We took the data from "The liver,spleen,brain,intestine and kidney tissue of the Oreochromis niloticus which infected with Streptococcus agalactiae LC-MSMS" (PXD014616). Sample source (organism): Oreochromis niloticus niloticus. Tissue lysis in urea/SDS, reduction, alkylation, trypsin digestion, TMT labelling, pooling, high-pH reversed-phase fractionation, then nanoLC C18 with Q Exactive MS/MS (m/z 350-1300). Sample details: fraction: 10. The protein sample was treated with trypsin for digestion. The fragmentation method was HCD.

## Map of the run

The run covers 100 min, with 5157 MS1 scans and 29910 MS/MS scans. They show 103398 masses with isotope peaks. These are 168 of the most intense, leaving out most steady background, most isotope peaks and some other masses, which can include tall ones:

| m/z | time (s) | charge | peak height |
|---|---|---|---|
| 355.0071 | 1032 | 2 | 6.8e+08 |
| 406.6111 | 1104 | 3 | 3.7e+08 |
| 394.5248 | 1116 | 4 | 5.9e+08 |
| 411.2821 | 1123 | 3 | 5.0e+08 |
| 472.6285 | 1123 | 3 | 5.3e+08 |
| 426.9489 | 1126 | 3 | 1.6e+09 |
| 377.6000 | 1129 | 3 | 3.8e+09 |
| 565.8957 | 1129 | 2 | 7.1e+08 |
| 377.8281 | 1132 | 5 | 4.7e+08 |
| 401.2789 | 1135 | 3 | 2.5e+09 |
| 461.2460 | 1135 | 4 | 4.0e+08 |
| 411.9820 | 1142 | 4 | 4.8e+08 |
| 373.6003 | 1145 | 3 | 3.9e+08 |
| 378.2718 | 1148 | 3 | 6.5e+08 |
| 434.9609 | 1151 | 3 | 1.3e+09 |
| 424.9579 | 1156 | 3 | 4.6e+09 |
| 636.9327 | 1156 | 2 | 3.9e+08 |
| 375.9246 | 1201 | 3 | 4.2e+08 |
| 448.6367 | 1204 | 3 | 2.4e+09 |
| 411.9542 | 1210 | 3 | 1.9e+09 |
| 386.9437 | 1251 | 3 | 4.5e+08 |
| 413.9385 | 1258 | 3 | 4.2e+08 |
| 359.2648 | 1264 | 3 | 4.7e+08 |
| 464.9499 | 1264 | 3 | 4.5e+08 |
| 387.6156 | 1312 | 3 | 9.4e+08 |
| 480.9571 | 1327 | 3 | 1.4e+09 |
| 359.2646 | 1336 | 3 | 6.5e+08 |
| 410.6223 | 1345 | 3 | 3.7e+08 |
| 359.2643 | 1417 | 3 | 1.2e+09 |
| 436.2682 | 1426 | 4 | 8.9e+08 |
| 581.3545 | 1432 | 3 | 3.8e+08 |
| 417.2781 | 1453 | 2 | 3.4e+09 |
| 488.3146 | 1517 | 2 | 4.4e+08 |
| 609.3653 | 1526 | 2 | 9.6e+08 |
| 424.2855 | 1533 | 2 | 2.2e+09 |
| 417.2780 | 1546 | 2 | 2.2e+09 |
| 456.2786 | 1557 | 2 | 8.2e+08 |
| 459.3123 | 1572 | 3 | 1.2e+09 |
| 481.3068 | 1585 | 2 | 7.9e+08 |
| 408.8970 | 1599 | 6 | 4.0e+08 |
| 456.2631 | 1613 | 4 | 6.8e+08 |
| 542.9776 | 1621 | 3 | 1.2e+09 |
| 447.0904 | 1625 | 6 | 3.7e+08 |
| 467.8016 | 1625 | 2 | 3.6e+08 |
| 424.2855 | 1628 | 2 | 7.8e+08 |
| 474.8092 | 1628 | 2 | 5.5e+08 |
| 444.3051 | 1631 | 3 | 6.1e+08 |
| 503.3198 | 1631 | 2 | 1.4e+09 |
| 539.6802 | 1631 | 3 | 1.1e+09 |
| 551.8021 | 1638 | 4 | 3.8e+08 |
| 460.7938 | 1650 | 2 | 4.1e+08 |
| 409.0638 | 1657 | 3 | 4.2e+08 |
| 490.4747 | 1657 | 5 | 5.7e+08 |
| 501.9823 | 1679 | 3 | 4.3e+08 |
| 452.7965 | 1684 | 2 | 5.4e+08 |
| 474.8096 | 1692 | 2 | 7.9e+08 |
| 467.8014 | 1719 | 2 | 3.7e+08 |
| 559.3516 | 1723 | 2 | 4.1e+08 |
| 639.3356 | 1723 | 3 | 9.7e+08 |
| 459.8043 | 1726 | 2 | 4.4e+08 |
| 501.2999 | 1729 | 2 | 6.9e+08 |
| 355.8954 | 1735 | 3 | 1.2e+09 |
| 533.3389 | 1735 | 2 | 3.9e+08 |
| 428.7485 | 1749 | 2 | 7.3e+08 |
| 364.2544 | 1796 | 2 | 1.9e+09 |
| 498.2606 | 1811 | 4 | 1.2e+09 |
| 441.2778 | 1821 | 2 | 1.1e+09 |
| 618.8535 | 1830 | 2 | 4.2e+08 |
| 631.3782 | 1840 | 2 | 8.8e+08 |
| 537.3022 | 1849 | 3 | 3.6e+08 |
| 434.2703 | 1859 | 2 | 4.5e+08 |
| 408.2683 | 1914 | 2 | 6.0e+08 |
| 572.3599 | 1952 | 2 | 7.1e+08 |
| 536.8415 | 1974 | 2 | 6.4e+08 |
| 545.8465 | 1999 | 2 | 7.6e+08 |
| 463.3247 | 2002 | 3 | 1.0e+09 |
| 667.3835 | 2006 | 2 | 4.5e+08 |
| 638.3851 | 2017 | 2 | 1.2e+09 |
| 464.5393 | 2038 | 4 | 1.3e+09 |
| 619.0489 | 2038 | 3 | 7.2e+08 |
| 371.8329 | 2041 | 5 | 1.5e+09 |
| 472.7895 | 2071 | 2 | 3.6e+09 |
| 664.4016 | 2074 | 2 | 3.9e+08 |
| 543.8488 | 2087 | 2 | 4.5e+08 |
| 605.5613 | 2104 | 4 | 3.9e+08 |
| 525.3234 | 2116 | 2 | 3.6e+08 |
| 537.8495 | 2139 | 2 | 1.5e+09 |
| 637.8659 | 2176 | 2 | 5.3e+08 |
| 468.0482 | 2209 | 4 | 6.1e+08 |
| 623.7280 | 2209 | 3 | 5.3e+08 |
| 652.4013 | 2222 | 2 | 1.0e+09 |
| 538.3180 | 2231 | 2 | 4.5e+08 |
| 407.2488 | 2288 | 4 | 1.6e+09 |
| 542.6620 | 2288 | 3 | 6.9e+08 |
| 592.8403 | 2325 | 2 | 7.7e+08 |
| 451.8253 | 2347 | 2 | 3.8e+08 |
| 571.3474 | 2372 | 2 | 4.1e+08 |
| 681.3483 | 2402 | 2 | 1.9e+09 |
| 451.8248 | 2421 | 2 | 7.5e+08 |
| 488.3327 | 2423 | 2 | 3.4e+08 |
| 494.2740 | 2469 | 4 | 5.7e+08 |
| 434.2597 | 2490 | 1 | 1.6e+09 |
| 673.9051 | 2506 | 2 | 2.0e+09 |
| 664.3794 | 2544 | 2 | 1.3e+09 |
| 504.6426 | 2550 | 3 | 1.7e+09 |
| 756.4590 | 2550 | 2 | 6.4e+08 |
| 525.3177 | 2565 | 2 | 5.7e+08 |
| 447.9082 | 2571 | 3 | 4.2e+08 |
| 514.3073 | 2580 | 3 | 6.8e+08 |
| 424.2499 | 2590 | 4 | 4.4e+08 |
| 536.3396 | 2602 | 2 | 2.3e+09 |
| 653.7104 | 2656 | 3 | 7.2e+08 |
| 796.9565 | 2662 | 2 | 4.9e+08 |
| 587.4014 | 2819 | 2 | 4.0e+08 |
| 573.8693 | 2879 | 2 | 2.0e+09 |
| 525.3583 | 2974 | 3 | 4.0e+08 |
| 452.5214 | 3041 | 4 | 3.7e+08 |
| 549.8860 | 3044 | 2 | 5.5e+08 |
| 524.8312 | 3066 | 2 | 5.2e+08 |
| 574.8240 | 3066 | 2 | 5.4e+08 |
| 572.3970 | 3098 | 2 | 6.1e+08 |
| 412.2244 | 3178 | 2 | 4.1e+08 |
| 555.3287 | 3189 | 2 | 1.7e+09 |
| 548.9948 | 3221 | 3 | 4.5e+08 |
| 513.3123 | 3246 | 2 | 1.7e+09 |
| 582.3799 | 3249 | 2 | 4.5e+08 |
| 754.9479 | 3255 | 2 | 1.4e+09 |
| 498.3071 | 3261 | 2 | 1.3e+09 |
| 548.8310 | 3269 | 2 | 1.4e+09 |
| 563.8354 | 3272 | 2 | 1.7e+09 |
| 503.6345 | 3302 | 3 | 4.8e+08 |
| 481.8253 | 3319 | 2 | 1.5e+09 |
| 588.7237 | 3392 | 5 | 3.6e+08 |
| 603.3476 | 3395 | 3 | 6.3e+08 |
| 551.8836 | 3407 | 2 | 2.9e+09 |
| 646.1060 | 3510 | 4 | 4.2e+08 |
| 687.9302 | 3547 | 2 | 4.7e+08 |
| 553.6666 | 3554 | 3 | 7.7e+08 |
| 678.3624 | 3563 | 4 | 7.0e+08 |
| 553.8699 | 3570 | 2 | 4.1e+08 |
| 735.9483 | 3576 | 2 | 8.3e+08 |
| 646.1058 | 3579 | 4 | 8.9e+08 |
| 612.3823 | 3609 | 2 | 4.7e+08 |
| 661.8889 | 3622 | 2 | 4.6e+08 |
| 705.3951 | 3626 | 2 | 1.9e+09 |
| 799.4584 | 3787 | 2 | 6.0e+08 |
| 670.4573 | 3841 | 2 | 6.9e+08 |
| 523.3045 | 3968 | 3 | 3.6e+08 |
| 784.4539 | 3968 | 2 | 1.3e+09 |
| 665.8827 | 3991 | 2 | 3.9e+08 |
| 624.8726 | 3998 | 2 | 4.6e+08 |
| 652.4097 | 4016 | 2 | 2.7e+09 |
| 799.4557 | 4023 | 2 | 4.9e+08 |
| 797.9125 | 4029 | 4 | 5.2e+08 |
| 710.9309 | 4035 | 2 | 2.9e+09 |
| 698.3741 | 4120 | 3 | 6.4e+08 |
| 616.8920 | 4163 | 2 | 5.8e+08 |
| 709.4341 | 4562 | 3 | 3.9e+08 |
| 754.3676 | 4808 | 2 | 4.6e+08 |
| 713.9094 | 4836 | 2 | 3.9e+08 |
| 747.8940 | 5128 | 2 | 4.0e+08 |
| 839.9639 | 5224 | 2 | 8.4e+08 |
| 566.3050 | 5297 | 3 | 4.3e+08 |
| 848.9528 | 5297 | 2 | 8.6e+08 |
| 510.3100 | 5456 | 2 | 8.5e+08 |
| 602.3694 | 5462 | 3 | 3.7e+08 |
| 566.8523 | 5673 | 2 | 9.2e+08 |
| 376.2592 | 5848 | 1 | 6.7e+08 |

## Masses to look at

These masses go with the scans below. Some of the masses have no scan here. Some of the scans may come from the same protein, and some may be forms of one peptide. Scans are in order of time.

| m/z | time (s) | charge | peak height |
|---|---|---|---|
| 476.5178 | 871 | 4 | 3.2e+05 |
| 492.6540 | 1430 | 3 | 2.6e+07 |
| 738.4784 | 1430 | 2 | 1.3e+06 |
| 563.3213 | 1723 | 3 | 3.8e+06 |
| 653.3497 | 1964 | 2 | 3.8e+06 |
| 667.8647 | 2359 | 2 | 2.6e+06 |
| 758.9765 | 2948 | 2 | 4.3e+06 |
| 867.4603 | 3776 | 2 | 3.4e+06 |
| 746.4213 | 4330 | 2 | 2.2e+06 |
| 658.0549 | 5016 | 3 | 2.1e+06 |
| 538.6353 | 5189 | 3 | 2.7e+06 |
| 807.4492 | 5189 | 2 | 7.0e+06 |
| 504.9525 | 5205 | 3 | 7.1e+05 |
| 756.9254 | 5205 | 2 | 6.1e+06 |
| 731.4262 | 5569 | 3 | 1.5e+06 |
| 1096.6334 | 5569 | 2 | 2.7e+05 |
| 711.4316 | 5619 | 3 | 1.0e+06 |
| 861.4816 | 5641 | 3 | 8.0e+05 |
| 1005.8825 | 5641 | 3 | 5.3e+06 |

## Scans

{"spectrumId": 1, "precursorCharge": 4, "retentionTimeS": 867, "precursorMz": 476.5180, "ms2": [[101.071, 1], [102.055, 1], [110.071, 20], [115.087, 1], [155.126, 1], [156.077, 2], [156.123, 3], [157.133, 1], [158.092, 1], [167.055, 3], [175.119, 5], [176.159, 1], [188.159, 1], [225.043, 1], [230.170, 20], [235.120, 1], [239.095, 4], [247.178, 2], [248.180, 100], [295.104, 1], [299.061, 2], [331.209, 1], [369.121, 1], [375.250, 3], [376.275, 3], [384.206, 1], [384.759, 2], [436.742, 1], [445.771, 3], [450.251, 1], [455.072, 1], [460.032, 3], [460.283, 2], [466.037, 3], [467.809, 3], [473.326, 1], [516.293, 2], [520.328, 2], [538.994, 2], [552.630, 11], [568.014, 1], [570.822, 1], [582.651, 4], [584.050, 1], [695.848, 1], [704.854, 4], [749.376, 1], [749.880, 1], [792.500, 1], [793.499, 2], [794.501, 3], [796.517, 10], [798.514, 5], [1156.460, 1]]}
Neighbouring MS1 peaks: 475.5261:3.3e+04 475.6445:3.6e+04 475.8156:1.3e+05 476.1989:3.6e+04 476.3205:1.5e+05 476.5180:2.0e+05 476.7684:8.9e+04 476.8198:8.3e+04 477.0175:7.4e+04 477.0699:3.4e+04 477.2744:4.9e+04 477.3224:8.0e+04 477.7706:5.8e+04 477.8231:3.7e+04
Annotation: nothing assigned
Peptide candidates: unidentified

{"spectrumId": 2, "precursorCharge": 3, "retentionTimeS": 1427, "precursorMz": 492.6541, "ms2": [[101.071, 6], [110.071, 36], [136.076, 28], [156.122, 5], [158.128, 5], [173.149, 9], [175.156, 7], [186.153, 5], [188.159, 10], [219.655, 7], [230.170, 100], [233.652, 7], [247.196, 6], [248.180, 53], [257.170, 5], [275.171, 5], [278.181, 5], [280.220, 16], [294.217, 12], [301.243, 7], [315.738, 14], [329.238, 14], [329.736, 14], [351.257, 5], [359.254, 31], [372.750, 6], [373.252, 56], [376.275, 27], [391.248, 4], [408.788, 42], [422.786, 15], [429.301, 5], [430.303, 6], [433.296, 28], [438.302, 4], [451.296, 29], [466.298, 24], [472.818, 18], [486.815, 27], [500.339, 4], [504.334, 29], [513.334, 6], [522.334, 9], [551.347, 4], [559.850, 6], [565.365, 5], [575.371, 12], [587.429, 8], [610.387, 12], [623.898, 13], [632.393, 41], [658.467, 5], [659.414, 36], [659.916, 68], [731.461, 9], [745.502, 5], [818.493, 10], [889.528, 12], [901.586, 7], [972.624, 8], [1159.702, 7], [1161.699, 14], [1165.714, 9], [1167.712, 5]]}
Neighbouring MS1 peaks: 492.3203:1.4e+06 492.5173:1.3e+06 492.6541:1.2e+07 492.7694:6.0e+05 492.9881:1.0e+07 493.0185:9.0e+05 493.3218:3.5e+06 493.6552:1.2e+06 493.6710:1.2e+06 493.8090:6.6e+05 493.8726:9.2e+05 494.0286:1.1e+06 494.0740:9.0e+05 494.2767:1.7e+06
Annotation: y1 +K(tmt) at 376.275, y2 +G at 433.296, y3 +A at 504.334, y4 +A at 575.371, y5 +G at 632.393, y6 +V at 731.461, y7 +S at 818.493, y8 +A at 889.528, b1 +(tmt)-K(tmt) at 587.429, b1 2+ at 294.217, b2 +A at 658.467, b2 2+ at 329.736, b3 +S at 745.502, b3 2+ at 373.252, b4 2+ +V at 422.786, b5 +G at 901.586, b5 2+ at 451.296, b6 +A at 972.624, b6 2+ at 486.815, b7 2+ +A at 522.334, whole tag at 230.170
Peptide candidates:
- (tmt)-K(tmt)ASVGAAGK(tmt) [99%]
Protein: 40S ribosomal protein S24 (RPS24, A0A669EQP2)

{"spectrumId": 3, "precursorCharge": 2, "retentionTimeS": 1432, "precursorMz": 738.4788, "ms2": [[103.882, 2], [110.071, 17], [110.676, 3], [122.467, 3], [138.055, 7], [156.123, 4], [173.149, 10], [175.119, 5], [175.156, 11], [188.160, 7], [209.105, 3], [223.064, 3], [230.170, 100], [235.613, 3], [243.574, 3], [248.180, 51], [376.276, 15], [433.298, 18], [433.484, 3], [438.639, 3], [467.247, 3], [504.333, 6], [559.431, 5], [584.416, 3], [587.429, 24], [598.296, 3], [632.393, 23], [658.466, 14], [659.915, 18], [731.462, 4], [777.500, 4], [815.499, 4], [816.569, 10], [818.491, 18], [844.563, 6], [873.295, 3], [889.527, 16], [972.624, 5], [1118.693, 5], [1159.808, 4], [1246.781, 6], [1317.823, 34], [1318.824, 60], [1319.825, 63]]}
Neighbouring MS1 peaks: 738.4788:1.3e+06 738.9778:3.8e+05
Same neutral mass as scan 2, in a different charge state and at about the same time. Shared peaks include that scan's b6, y1, y2, y3, y5, y6, y7 and y8.
Annotation: y1 +K(tmt) at 376.276, y2 +G at 433.298, y3 +A at 504.333, y5 +GA at 632.393, y6 +V at 731.462, y7 +S at 818.491, y8 +A at 889.527, b1 +(tmt)-K(tmt) at 587.429, b2 +A at 658.466, b4 +SV at 844.563, b6 +GA at 972.624, a1 at 559.431, a4 at 816.569, whole tag at 230.170
Peptide candidates:
- (tmt)-K(tmt)ASVGAAGK(tmt) [99%]
Protein: 40S ribosomal protein S24 (RPS24, A0A669EQP2)

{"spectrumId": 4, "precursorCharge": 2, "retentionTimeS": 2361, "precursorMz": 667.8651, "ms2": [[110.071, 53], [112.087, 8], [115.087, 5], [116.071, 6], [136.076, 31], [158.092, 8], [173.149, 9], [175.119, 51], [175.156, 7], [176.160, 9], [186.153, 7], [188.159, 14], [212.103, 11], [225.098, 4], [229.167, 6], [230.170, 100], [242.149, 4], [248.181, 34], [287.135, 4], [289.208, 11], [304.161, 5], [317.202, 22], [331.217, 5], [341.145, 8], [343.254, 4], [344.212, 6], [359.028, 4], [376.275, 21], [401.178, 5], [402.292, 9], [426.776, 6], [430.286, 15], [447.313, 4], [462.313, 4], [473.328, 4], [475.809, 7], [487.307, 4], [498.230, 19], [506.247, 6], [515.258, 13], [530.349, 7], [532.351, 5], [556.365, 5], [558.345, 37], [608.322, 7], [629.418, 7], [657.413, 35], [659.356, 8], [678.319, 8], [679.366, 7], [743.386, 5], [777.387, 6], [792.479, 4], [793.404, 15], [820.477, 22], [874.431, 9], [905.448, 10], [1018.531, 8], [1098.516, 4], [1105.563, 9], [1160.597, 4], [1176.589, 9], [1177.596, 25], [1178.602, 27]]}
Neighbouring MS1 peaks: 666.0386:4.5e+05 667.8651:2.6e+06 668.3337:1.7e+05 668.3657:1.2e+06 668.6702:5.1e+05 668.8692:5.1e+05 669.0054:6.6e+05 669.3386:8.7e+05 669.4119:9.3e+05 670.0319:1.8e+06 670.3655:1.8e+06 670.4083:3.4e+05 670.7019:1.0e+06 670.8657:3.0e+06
Annotation: y1 +R at 175.119, y2 +E at 304.161, y4 +PN at 515.258, y5 +Y at 678.319, y6 +V at 777.387, y7 +Q at 905.448, y8 +L at 1018.531, b1 +(tmt)-S at 317.202, b2 +L at 430.286, b3 +Q at 558.345, b4 +V at 657.413, b5 +Y at 820.477, y1-NH3 at 158.092, y2-NH3 at 287.135, y3-NH3 at 401.178, y4-NH3 at 498.230, a1 at 289.208, a2 at 402.292, a3 at 530.349, a4 at 629.418, a5 at 792.479, prec-NH3 2+ at 659.356, int(PN) at 212.103, int(LQ) at 242.149, int(PNE) at 341.145, imm R-NH3 at 112.087, imm Y at 136.076, whole tag at 230.170
Peptide candidates:
- (tmt)-SLQVYPNER [99%]
Protein: dipeptidyl-peptidase IV (DPP9, A0A669CYD3)

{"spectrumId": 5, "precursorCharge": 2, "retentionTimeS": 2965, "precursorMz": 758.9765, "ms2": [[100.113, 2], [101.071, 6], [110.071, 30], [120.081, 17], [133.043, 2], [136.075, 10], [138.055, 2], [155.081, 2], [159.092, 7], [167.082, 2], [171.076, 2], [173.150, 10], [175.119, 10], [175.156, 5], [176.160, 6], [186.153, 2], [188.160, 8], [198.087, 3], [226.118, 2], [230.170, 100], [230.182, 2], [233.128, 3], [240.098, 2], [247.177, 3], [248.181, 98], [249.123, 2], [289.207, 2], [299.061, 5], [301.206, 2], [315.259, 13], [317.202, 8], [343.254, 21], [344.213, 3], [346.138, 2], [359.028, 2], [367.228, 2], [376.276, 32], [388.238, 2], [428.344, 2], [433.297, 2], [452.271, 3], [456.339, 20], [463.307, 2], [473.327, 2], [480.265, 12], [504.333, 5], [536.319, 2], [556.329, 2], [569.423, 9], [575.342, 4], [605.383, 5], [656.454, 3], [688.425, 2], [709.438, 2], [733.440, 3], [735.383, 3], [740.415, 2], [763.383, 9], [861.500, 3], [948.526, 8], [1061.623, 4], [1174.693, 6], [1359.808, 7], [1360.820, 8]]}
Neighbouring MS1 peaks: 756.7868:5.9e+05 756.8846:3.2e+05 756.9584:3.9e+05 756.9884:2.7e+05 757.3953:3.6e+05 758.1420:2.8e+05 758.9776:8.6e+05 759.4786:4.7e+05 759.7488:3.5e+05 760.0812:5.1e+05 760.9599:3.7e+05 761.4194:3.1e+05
Annotation: y1 +K(tmt) at 376.276, y2 +Q at 504.333, y3 +T at 605.383, y4 +Q at 733.440, y4 2+ at 367.228, y5 +Q at 861.500, y6 +S at 948.526, y7 +I at 1061.623, y8 +L at 1174.693, b1 +(tmt)-L at 343.254, b2 +L at 456.339, b3 +I at 569.423, b4 +S at 656.454, a1 at 315.259, a2 at 428.344, imm Q at 101.071, whole tag at 230.170
Peptide candidates:
- (tmt)-LLISQQTQK(tmt) [99%]
Protein: ER lipid raft associated 2 (ERLIN2, A0A669B771)

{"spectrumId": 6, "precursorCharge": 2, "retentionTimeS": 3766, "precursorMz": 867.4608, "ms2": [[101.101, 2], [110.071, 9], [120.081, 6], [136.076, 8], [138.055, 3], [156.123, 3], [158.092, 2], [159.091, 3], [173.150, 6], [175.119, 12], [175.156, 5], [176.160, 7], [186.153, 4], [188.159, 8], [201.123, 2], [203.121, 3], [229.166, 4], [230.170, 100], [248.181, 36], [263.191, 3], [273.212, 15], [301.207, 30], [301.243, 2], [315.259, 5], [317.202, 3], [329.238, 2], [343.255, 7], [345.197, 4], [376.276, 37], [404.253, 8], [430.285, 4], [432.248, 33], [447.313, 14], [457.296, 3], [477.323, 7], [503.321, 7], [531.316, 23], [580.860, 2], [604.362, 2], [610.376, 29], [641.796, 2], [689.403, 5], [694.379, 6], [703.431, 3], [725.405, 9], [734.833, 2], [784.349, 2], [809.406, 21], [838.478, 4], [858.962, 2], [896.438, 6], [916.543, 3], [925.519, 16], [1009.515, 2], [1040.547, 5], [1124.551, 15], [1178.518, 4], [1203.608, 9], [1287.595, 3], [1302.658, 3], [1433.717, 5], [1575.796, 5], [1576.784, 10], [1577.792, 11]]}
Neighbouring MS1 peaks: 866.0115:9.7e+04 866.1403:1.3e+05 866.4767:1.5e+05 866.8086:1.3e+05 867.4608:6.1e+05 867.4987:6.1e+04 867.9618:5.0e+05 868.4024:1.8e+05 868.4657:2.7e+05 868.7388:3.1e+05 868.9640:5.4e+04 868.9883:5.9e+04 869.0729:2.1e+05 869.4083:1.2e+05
Annotation: y1 +K(tmt) at 376.276, y2 +A at 447.313, y3 +Y at 610.376, y4 +D at 725.405, y6 +SL at 925.519, y7 +D at 1040.547, y8 +Y at 1203.608, y10 +MV at 1433.717, b1 +(tmt)-A at 301.207, b2 +M at 432.248, b3 +V at 531.316, b4 +Y at 694.379, b5 +D at 809.406, b6 +S at 896.438, b7 +L at 1009.515, b8 +D at 1124.551, y2-NH3 at 430.285, a1 at 273.212, a2 at 404.253, a3 at 503.321, int(SL) at 201.123, imm Y at 136.076, whole tag at 230.170
Peptide candidates:
- (tmt)-AMVYDSLDYAK(tmt) [99%]
Protein: 40S ribosomal protein S24 (RPS24, A0A669EQP2)

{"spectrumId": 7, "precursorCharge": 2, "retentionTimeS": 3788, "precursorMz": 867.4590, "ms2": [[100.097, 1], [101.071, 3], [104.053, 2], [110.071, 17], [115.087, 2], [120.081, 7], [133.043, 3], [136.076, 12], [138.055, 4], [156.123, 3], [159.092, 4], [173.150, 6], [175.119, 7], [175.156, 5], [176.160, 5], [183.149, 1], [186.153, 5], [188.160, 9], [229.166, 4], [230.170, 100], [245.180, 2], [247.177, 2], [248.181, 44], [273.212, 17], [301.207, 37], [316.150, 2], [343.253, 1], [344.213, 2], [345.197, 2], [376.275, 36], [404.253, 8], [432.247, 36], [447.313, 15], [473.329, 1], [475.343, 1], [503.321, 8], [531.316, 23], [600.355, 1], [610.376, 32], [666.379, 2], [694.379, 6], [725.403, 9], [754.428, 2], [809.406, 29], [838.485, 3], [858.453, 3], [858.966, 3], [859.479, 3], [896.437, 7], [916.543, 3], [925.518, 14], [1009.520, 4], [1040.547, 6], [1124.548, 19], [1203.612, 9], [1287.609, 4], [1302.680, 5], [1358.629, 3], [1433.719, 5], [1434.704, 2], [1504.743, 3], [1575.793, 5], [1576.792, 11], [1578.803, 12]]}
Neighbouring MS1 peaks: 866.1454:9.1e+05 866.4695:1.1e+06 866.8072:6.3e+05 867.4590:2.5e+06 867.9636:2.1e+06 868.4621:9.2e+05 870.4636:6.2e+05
The same precursor as scan 6 and at about the same time. Shared peaks include scan 6's y1, y2, y3, y4, y6, y7, y8 and y10.
Annotation: y1 +K(tmt) at 376.275, y2 +A at 447.313, y3 +Y at 610.376, y4 +D at 725.403, y5 +L at 838.485, y6 +S at 925.518, y7 +D at 1040.547, y8 +Y at 1203.612, y9 +V at 1302.680, y10 +M at 1433.719, b1 +(tmt)-A at 301.207, b2 +M at 432.247, b3 +V at 531.316, b4 +Y at 694.379, b5 +D at 809.406, b6 +S at 896.437, b7 +L at 1009.520, b8 +D at 1124.548, b9 +Y at 1287.609, a1 at 273.212, a2 at 404.253, a3 at 503.321, prec-H2O 2+ at 858.453, int(DSL) at 316.150, imm M at 104.053, imm Y at 136.076, whole tag at 230.170
Peptide candidates:
- (tmt)-AMVYDSLDYAK(tmt) [99%]
Protein: 40S ribosomal protein S24 (RPS24, A0A669EQP2)

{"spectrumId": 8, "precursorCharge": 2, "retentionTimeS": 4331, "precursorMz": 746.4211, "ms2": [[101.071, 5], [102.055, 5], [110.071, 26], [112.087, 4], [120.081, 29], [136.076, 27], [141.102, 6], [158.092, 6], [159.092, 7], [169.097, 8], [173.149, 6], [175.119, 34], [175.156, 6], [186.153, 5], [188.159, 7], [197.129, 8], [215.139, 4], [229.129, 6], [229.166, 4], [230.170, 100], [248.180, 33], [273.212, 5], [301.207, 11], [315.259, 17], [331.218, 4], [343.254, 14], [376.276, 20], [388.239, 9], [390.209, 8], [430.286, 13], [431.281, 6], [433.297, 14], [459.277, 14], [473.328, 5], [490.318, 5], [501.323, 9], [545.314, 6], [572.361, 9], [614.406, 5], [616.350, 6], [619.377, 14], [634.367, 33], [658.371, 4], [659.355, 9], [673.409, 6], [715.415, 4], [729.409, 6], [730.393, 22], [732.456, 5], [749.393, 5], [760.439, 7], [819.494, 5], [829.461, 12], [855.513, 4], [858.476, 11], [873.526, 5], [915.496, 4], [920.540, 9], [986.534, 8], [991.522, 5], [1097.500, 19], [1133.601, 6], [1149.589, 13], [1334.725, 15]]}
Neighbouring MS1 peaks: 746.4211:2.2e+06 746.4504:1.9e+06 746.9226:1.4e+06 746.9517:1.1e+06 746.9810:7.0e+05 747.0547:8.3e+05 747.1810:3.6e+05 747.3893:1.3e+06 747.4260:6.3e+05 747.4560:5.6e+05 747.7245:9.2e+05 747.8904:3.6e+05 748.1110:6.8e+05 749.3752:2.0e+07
Annotation: y1 +R at 175.119, y6 at 634.367, y7 +D at 749.393, y9 +IE at 991.522, y11 +SA at 1149.589, b1 +(tmt)-I at 343.254, b2 +S at 430.286, b3 +A at 501.323, b4 +I at 614.406, b6 +ED at 858.476, b7 +G at 915.496, b8 +A at 986.534, b9 +F at 1133.601, y1-NH3 at 158.092, y2-NH3 at 229.129, a1 at 315.259, a3 at 473.328, imm E at 102.055, imm R-NH3 at 112.087, imm F at 120.081, whole tag at 230.170
Peptide candidates:
- (tmt)-ISAIEDGAFLAR [99%]
Protein: ER lipid raft associated 2 (ERLIN2, A0A669B771)

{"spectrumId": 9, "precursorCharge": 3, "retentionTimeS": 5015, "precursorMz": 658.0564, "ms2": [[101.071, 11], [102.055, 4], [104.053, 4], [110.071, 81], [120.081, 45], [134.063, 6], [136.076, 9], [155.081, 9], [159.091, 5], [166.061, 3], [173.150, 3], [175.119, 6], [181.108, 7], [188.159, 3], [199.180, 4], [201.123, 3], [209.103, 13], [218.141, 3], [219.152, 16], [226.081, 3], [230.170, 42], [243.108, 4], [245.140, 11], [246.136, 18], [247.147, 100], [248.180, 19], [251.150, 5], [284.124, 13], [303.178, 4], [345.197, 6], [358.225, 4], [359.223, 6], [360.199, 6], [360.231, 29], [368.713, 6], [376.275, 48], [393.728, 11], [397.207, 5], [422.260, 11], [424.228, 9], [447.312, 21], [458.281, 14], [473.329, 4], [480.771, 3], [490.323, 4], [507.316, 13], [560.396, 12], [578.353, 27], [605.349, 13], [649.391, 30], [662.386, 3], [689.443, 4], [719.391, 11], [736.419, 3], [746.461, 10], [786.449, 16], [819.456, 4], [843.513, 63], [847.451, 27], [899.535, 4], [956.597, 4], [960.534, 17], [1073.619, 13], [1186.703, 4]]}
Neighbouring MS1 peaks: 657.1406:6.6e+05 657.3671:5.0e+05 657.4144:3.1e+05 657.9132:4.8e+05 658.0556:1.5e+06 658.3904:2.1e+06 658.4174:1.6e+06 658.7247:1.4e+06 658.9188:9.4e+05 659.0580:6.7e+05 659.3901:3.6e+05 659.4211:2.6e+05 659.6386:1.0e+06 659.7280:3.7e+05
Annotation: y1 +K(tmt) at 376.275, y2 +M at 507.316, y3 +A at 578.353, y4 +A at 649.391, y5 +H at 786.449, y5 2+ at 393.728, y6 +I at 899.535, b1 +(tmt)-D at 345.197, b2 +L at 458.281, b3 +F at 605.349, b4 +N at 719.391, b5 +Q at 847.451, b6 +L at 960.534, b7 +L at 1073.619, b8 +I at 1186.703, b9 2+ +H at 662.386, a5 at 819.456, int(HA-CO) at 181.108, int(HA) at 209.103, int(NQ) at 243.108, int(IH) at 251.150, imm Q at 101.071, imm M at 104.053, imm H at 110.071, imm F at 120.081, whole tag at 230.170
Peptide candidates:
- (tmt)-DLFNQLLIHAAMK(tmt) [99%]
Protein: Tetratricopeptide repeat protein 38 (TTC38, A0A669B1C0)

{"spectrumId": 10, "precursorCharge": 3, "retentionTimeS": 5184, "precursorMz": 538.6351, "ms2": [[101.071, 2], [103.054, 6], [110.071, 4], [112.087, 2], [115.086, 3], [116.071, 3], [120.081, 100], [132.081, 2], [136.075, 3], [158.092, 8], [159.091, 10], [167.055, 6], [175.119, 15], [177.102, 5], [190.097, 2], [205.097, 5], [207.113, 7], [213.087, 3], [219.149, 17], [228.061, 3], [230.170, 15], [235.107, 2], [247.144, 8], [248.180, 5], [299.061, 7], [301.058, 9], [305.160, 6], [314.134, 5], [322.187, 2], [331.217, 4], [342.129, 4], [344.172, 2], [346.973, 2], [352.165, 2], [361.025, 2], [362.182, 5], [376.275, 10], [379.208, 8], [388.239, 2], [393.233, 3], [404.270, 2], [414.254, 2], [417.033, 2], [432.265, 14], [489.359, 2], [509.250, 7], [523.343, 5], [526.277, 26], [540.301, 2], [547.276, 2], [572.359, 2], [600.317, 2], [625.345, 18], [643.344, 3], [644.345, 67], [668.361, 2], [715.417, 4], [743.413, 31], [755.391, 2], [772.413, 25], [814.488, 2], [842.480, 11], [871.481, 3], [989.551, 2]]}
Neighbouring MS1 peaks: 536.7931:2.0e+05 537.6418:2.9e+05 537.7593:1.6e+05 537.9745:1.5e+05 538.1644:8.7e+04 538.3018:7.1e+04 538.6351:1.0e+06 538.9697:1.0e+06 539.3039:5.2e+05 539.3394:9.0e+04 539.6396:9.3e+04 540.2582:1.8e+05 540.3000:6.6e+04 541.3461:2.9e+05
Annotation: y1 +R at 175.119, y2 +F at 322.187, y3 +G at 379.208, y4 +F at 526.277, y5 +V at 625.345, y6 +F at 772.413, y7 +V at 871.481, b1 +(tmt)-T at 331.217, b2 +T at 432.265, b4 +PD at 644.345, b5 +V at 743.413, b6 +V at 842.480, b7 +F at 989.551, y1-NH3 at 158.092, y2-NH3 at 305.160, y3-NH3 at 362.182, y4-NH3 at 509.250, y6-NH3 at 755.391, b2-H2O at 414.254, a2 at 404.270, a5 at 715.417, a6 at 814.488, int(FG-CO) at 177.102, int(FG) at 205.097, int(PD) at 213.087, int(VF-CO) at 219.149, int(VF) at 247.144, int(TPD) at 314.134, int(FGF) at 352.165, imm R-NH3 at 112.087, imm F at 120.081, whole tag at 230.170
Peptide candidates:
- (tmt)-TTPDVVFVFGFR [99%]
Protein: 40S ribosomal protein S24 (RPS24, A0A669EQP2)

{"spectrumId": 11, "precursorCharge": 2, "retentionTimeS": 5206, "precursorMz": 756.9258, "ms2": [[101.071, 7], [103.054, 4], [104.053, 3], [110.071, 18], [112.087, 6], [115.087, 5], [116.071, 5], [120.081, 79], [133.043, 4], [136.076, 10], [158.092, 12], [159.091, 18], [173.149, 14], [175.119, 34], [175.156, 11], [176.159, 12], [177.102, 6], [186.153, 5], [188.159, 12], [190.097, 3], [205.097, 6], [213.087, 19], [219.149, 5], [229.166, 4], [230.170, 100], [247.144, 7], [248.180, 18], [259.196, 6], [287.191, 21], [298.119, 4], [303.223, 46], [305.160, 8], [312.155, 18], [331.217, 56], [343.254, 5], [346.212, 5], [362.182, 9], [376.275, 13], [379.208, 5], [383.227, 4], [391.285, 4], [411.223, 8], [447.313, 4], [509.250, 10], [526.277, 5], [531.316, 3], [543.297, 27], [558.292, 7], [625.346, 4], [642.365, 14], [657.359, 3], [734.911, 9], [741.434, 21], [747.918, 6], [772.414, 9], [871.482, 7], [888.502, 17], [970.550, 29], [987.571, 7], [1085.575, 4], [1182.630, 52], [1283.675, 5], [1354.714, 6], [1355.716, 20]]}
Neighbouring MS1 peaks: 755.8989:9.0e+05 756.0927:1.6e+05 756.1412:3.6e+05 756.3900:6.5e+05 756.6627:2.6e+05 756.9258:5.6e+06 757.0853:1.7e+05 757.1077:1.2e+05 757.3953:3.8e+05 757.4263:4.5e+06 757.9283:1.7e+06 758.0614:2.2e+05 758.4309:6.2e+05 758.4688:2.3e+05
Against scan 10, the neutral mass is about 101.05 Da lighter. Recurring here: that scan's b1, y1, y3, y4, y5, y6 and y7. Moved by the same mass: that scan's b4 to 543.297 (b3 here), b5 to 642.365 (b4 here), b6 to 741.434 (b5 here), b7 to 888.502 (b6 here).
Annotation: y1 +R at 175.119, y3 +GF at 379.208, y4 +F at 526.277, y5 +V at 625.346, y6 +F at 772.414, y7 +V at 871.482, y8 +V at 970.550, y9 +D at 1085.575, y10 +P at 1182.630, b1 +(tmt)-T at 331.217, b3 +PD at 543.297, b4 +V at 642.365, b5 +V at 741.434, b6 +F at 888.502, b7 +V at 987.571, y1-NH3 at 158.092, y2-NH3 at 305.160, y3-NH3 at 362.182, y4-NH3 at 509.250, a1 at 303.223, prec-H2O 2+ at 747.918, int(FG-CO) at 177.102, int(FG) at 205.097, int(PD) at 213.087, int(VF-CO) at 219.149, int(VF) at 247.144, int(PDV) at 312.155, int(VVF) at 346.212, int(PDVV) at 411.223, int(PDVVF) at 558.292, int(PDVVFV) at 657.359, imm R-NH3 at 112.087, imm F at 120.081, whole tag at 230.170
Peptide candidates:
- (tmt)-TPDVVFVFGFR [99%]
Protein: 40S ribosomal protein S24 (RPS24, A0A669EQP2)

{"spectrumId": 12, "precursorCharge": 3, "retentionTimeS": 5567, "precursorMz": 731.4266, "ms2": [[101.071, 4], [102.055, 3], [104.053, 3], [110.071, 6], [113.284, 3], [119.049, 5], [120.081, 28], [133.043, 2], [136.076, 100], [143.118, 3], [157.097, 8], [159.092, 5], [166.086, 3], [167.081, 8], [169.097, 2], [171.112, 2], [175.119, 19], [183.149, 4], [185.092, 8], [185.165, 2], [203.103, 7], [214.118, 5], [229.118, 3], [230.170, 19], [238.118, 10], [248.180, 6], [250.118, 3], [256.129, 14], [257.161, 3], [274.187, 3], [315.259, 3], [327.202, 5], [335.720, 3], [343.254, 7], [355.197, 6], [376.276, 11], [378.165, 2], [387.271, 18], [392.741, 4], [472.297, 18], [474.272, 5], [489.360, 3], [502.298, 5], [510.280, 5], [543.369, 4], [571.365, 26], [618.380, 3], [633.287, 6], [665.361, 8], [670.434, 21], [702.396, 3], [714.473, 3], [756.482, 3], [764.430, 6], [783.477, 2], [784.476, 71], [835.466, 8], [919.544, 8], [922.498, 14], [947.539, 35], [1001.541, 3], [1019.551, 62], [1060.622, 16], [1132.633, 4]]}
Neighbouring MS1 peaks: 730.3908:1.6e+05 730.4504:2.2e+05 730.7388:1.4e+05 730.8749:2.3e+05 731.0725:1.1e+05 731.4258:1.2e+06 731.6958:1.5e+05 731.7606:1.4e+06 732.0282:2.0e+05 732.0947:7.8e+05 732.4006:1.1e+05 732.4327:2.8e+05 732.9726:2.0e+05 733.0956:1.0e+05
Annotation: y1 +R at 175.119, y2 +V at 274.187, y3 +I at 387.271, y4 +D at 502.298, y5 +Y at 665.361, y6 +V at 764.430, y7 +A at 835.466, y8 +S at 922.498, y9 +P at 1019.551, y9 2+ at 510.280, y10 +I at 1132.633, b1 +(tmt)-I at 343.254, b2 +E at 472.297, b3 +V at 571.365, b4 +V at 670.434, b5 +N at 784.476, b6 +Y at 947.539, b7 +L at 1060.622, y2-NH3 at 257.161, y9-H2O at 1001.541, a1 at 315.259, a3 at 543.369, a5 at 756.482, a6 at 919.544, int(AV-CO) at 143.118, int(PS-CO) at 157.097, int(PS-H2O) at 167.081, int(AV) at 171.112, int(PS) at 185.092, int(VN) at 214.118, int(EV) at 229.118, int(PSA-H2O) at 238.118, int(PSA) at 256.129, int(PSAV) at 355.197, int(VYD) at 378.165, int(PSAVYD) at 633.287, imm E at 102.055, imm Y at 136.076, whole tag at 230.170
Peptide candidates:
- (tmt)-IEVVNYLIPSAVYDIVR [90%]
Protein: ER lipid raft associated 2 (ERLIN2, A0A669B771)

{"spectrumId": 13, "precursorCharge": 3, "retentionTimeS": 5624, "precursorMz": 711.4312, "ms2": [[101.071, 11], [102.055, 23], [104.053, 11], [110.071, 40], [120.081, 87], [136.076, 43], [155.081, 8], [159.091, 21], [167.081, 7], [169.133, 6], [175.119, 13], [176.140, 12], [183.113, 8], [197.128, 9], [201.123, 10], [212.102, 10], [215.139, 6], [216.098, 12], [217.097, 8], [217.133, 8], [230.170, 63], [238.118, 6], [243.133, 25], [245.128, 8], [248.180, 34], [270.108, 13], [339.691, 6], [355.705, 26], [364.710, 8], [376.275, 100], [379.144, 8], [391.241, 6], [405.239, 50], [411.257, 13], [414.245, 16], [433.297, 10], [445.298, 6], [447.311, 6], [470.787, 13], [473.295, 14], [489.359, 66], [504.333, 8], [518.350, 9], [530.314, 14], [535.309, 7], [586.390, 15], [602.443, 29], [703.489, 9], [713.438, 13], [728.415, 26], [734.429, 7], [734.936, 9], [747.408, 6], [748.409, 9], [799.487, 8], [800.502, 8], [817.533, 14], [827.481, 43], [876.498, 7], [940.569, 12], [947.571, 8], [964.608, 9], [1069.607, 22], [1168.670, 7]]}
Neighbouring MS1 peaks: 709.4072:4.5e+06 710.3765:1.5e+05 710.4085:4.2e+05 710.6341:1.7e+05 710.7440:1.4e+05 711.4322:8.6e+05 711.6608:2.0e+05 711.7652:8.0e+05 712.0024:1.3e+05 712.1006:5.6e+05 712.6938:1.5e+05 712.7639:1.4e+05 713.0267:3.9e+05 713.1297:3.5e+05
Annotation: y1 +K(tmt) at 376.275, y2 +L at 489.359, y3 +L at 602.443, y4 +T at 703.489, y5 +N at 817.533, y6 +F at 964.608, b3 +(tmt)-GSV at 473.295, b4 +G at 530.314, b6 +PT at 728.415, b7 +V at 827.481, b8 +L at 940.569, b9 +E at 1069.607, b10 +V at 1168.670, y5-NH3 at 800.502, y6-NH3 at 947.571, a3 at 445.298, a7 at 799.487, int(GP) at 155.081, int(TV-H2O) at 183.113, int(TL-H2O) at 197.128, int(TV) at 201.123, int(TL) at 215.139, int(NT) at 216.098, int(LE) at 243.133, int(PTVL) at 411.257, imm E at 102.055, imm F at 120.081, whole tag at 230.170
Peptide candidates:
- (tmt)-GSVGPTVLEVFNTLLK(tmt) [99%]
Protein: Protein EFR3 homolog A (EFR3A, A0A669EKT2)

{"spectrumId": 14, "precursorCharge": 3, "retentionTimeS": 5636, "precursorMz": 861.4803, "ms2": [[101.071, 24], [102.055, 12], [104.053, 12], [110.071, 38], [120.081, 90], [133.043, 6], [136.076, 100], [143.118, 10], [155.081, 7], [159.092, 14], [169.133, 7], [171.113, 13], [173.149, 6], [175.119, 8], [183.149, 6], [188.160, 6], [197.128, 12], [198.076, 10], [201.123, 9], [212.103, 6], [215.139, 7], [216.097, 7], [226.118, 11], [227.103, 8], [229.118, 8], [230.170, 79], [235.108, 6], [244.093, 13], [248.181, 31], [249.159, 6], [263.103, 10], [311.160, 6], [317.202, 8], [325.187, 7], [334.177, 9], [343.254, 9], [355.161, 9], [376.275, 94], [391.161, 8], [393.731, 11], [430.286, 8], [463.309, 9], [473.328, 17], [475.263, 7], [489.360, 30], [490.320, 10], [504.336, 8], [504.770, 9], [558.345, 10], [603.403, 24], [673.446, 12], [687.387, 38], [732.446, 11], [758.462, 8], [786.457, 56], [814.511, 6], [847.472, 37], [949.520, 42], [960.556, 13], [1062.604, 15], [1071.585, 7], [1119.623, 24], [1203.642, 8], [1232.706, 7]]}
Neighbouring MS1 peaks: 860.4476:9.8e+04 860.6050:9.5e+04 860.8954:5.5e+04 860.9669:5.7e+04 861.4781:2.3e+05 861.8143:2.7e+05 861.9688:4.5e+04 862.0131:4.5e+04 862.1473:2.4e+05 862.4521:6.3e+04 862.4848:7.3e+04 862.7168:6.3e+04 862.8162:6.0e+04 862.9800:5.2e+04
Annotation: y1 +K(tmt) at 376.275, y2 +L at 489.360, y3 +N at 603.403, y4 +E at 732.446, y5 +D at 847.472, y6 +I at 960.556, y8 +DQ at 1203.642, b1 +(tmt)-S at 317.202, b2 +L at 430.286, b3 +Q at 558.345, b4 +E at 687.387, b5 +V at 786.457, b6 +Y at 949.520, b7 +I at 1062.604, b8 +G at 1119.623, b9 +L at 1232.706, y7-NH3 at 1071.585, a5 at 758.462, int(IG-CO) at 143.118, int(IG) at 171.113, int(EV-CO) at 201.123, int(DQ-CO) at 216.097, int(EV) at 229.118, int(FD-CO) at 235.108, int(DQ) at 244.093, int(FD) at 263.103, int(YIG) at 334.177, int(FDQ) at 391.161, imm Q at 101.071, imm E at 102.055, imm F at 120.081, imm Y at 136.076, whole tag at 230.170
Peptide candidates:
- (tmt)-SLQEVYIGLFDQIDENLK(tmt) [99%]
Protein: ER lipid raft associated 2 (ERLIN2, A0A669B771)

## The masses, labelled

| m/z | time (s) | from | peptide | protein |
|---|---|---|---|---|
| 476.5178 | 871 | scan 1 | unknown | - |
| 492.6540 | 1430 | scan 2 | (tmt)-K(tmt)ASVGAAGK(tmt) | RPS24 |
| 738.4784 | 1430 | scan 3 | (tmt)-K(tmt)ASVGAAGK(tmt) | RPS24 |
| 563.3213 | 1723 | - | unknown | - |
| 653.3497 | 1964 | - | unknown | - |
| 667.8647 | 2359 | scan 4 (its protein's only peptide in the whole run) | (tmt)-SLQVYPNER | DPP9 (rests on one peptide) |
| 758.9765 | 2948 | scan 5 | (tmt)-LLISQQTQK(tmt) | ERLIN2 |
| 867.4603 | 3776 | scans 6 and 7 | (tmt)-AMVYDSLDYAK(tmt) | RPS24 |
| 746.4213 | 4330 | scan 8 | (tmt)-ISAIEDGAFLAR | ERLIN2 |
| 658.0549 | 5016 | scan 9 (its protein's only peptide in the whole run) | (tmt)-DLFNQLLIHAAMK(tmt) | TTC38 (rests on one peptide) |
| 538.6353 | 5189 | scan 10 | (tmt)-TTPDVVFVFGFR | RPS24 |
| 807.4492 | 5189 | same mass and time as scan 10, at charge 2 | (tmt)-TTPDVVFVFGFR | RPS24 |
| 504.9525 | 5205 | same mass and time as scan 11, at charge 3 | (tmt)-TPDVVFVFGFR | RPS24 |
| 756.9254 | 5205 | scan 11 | (tmt)-TPDVVFVFGFR | RPS24 |
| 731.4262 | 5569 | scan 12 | (tmt)-IEVVNYLIPSAVYDIVR | ERLIN2 |
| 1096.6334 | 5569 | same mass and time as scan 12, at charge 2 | (tmt)-IEVVNYLIPSAVYDIVR | ERLIN2 |
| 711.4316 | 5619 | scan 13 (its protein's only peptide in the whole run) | (tmt)-GSVGPTVLEVFNTLLK(tmt) | EFR3A (rests on one peptide) |
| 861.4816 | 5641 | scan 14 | (tmt)-SLQEVYIGLFDQIDENLK(tmt) | ERLIN2 |
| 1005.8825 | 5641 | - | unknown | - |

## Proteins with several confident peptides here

- Scans 2, 3, 6, 7, 10 and 11: 4 peptides of 40S ribosomal protein S24 (RPS24, A0A669EQP2). These scans cover residues 50-61, 73-83 and 122-130 of its 132 residues.
- Scans 5, 8, 12 and 14: 4 peptides of ER lipid raft associated 2 (ERLIN2, A0A669B771). These scans cover residues 135-151, 178-195, 239-247 and 288-299 of its 378 residues.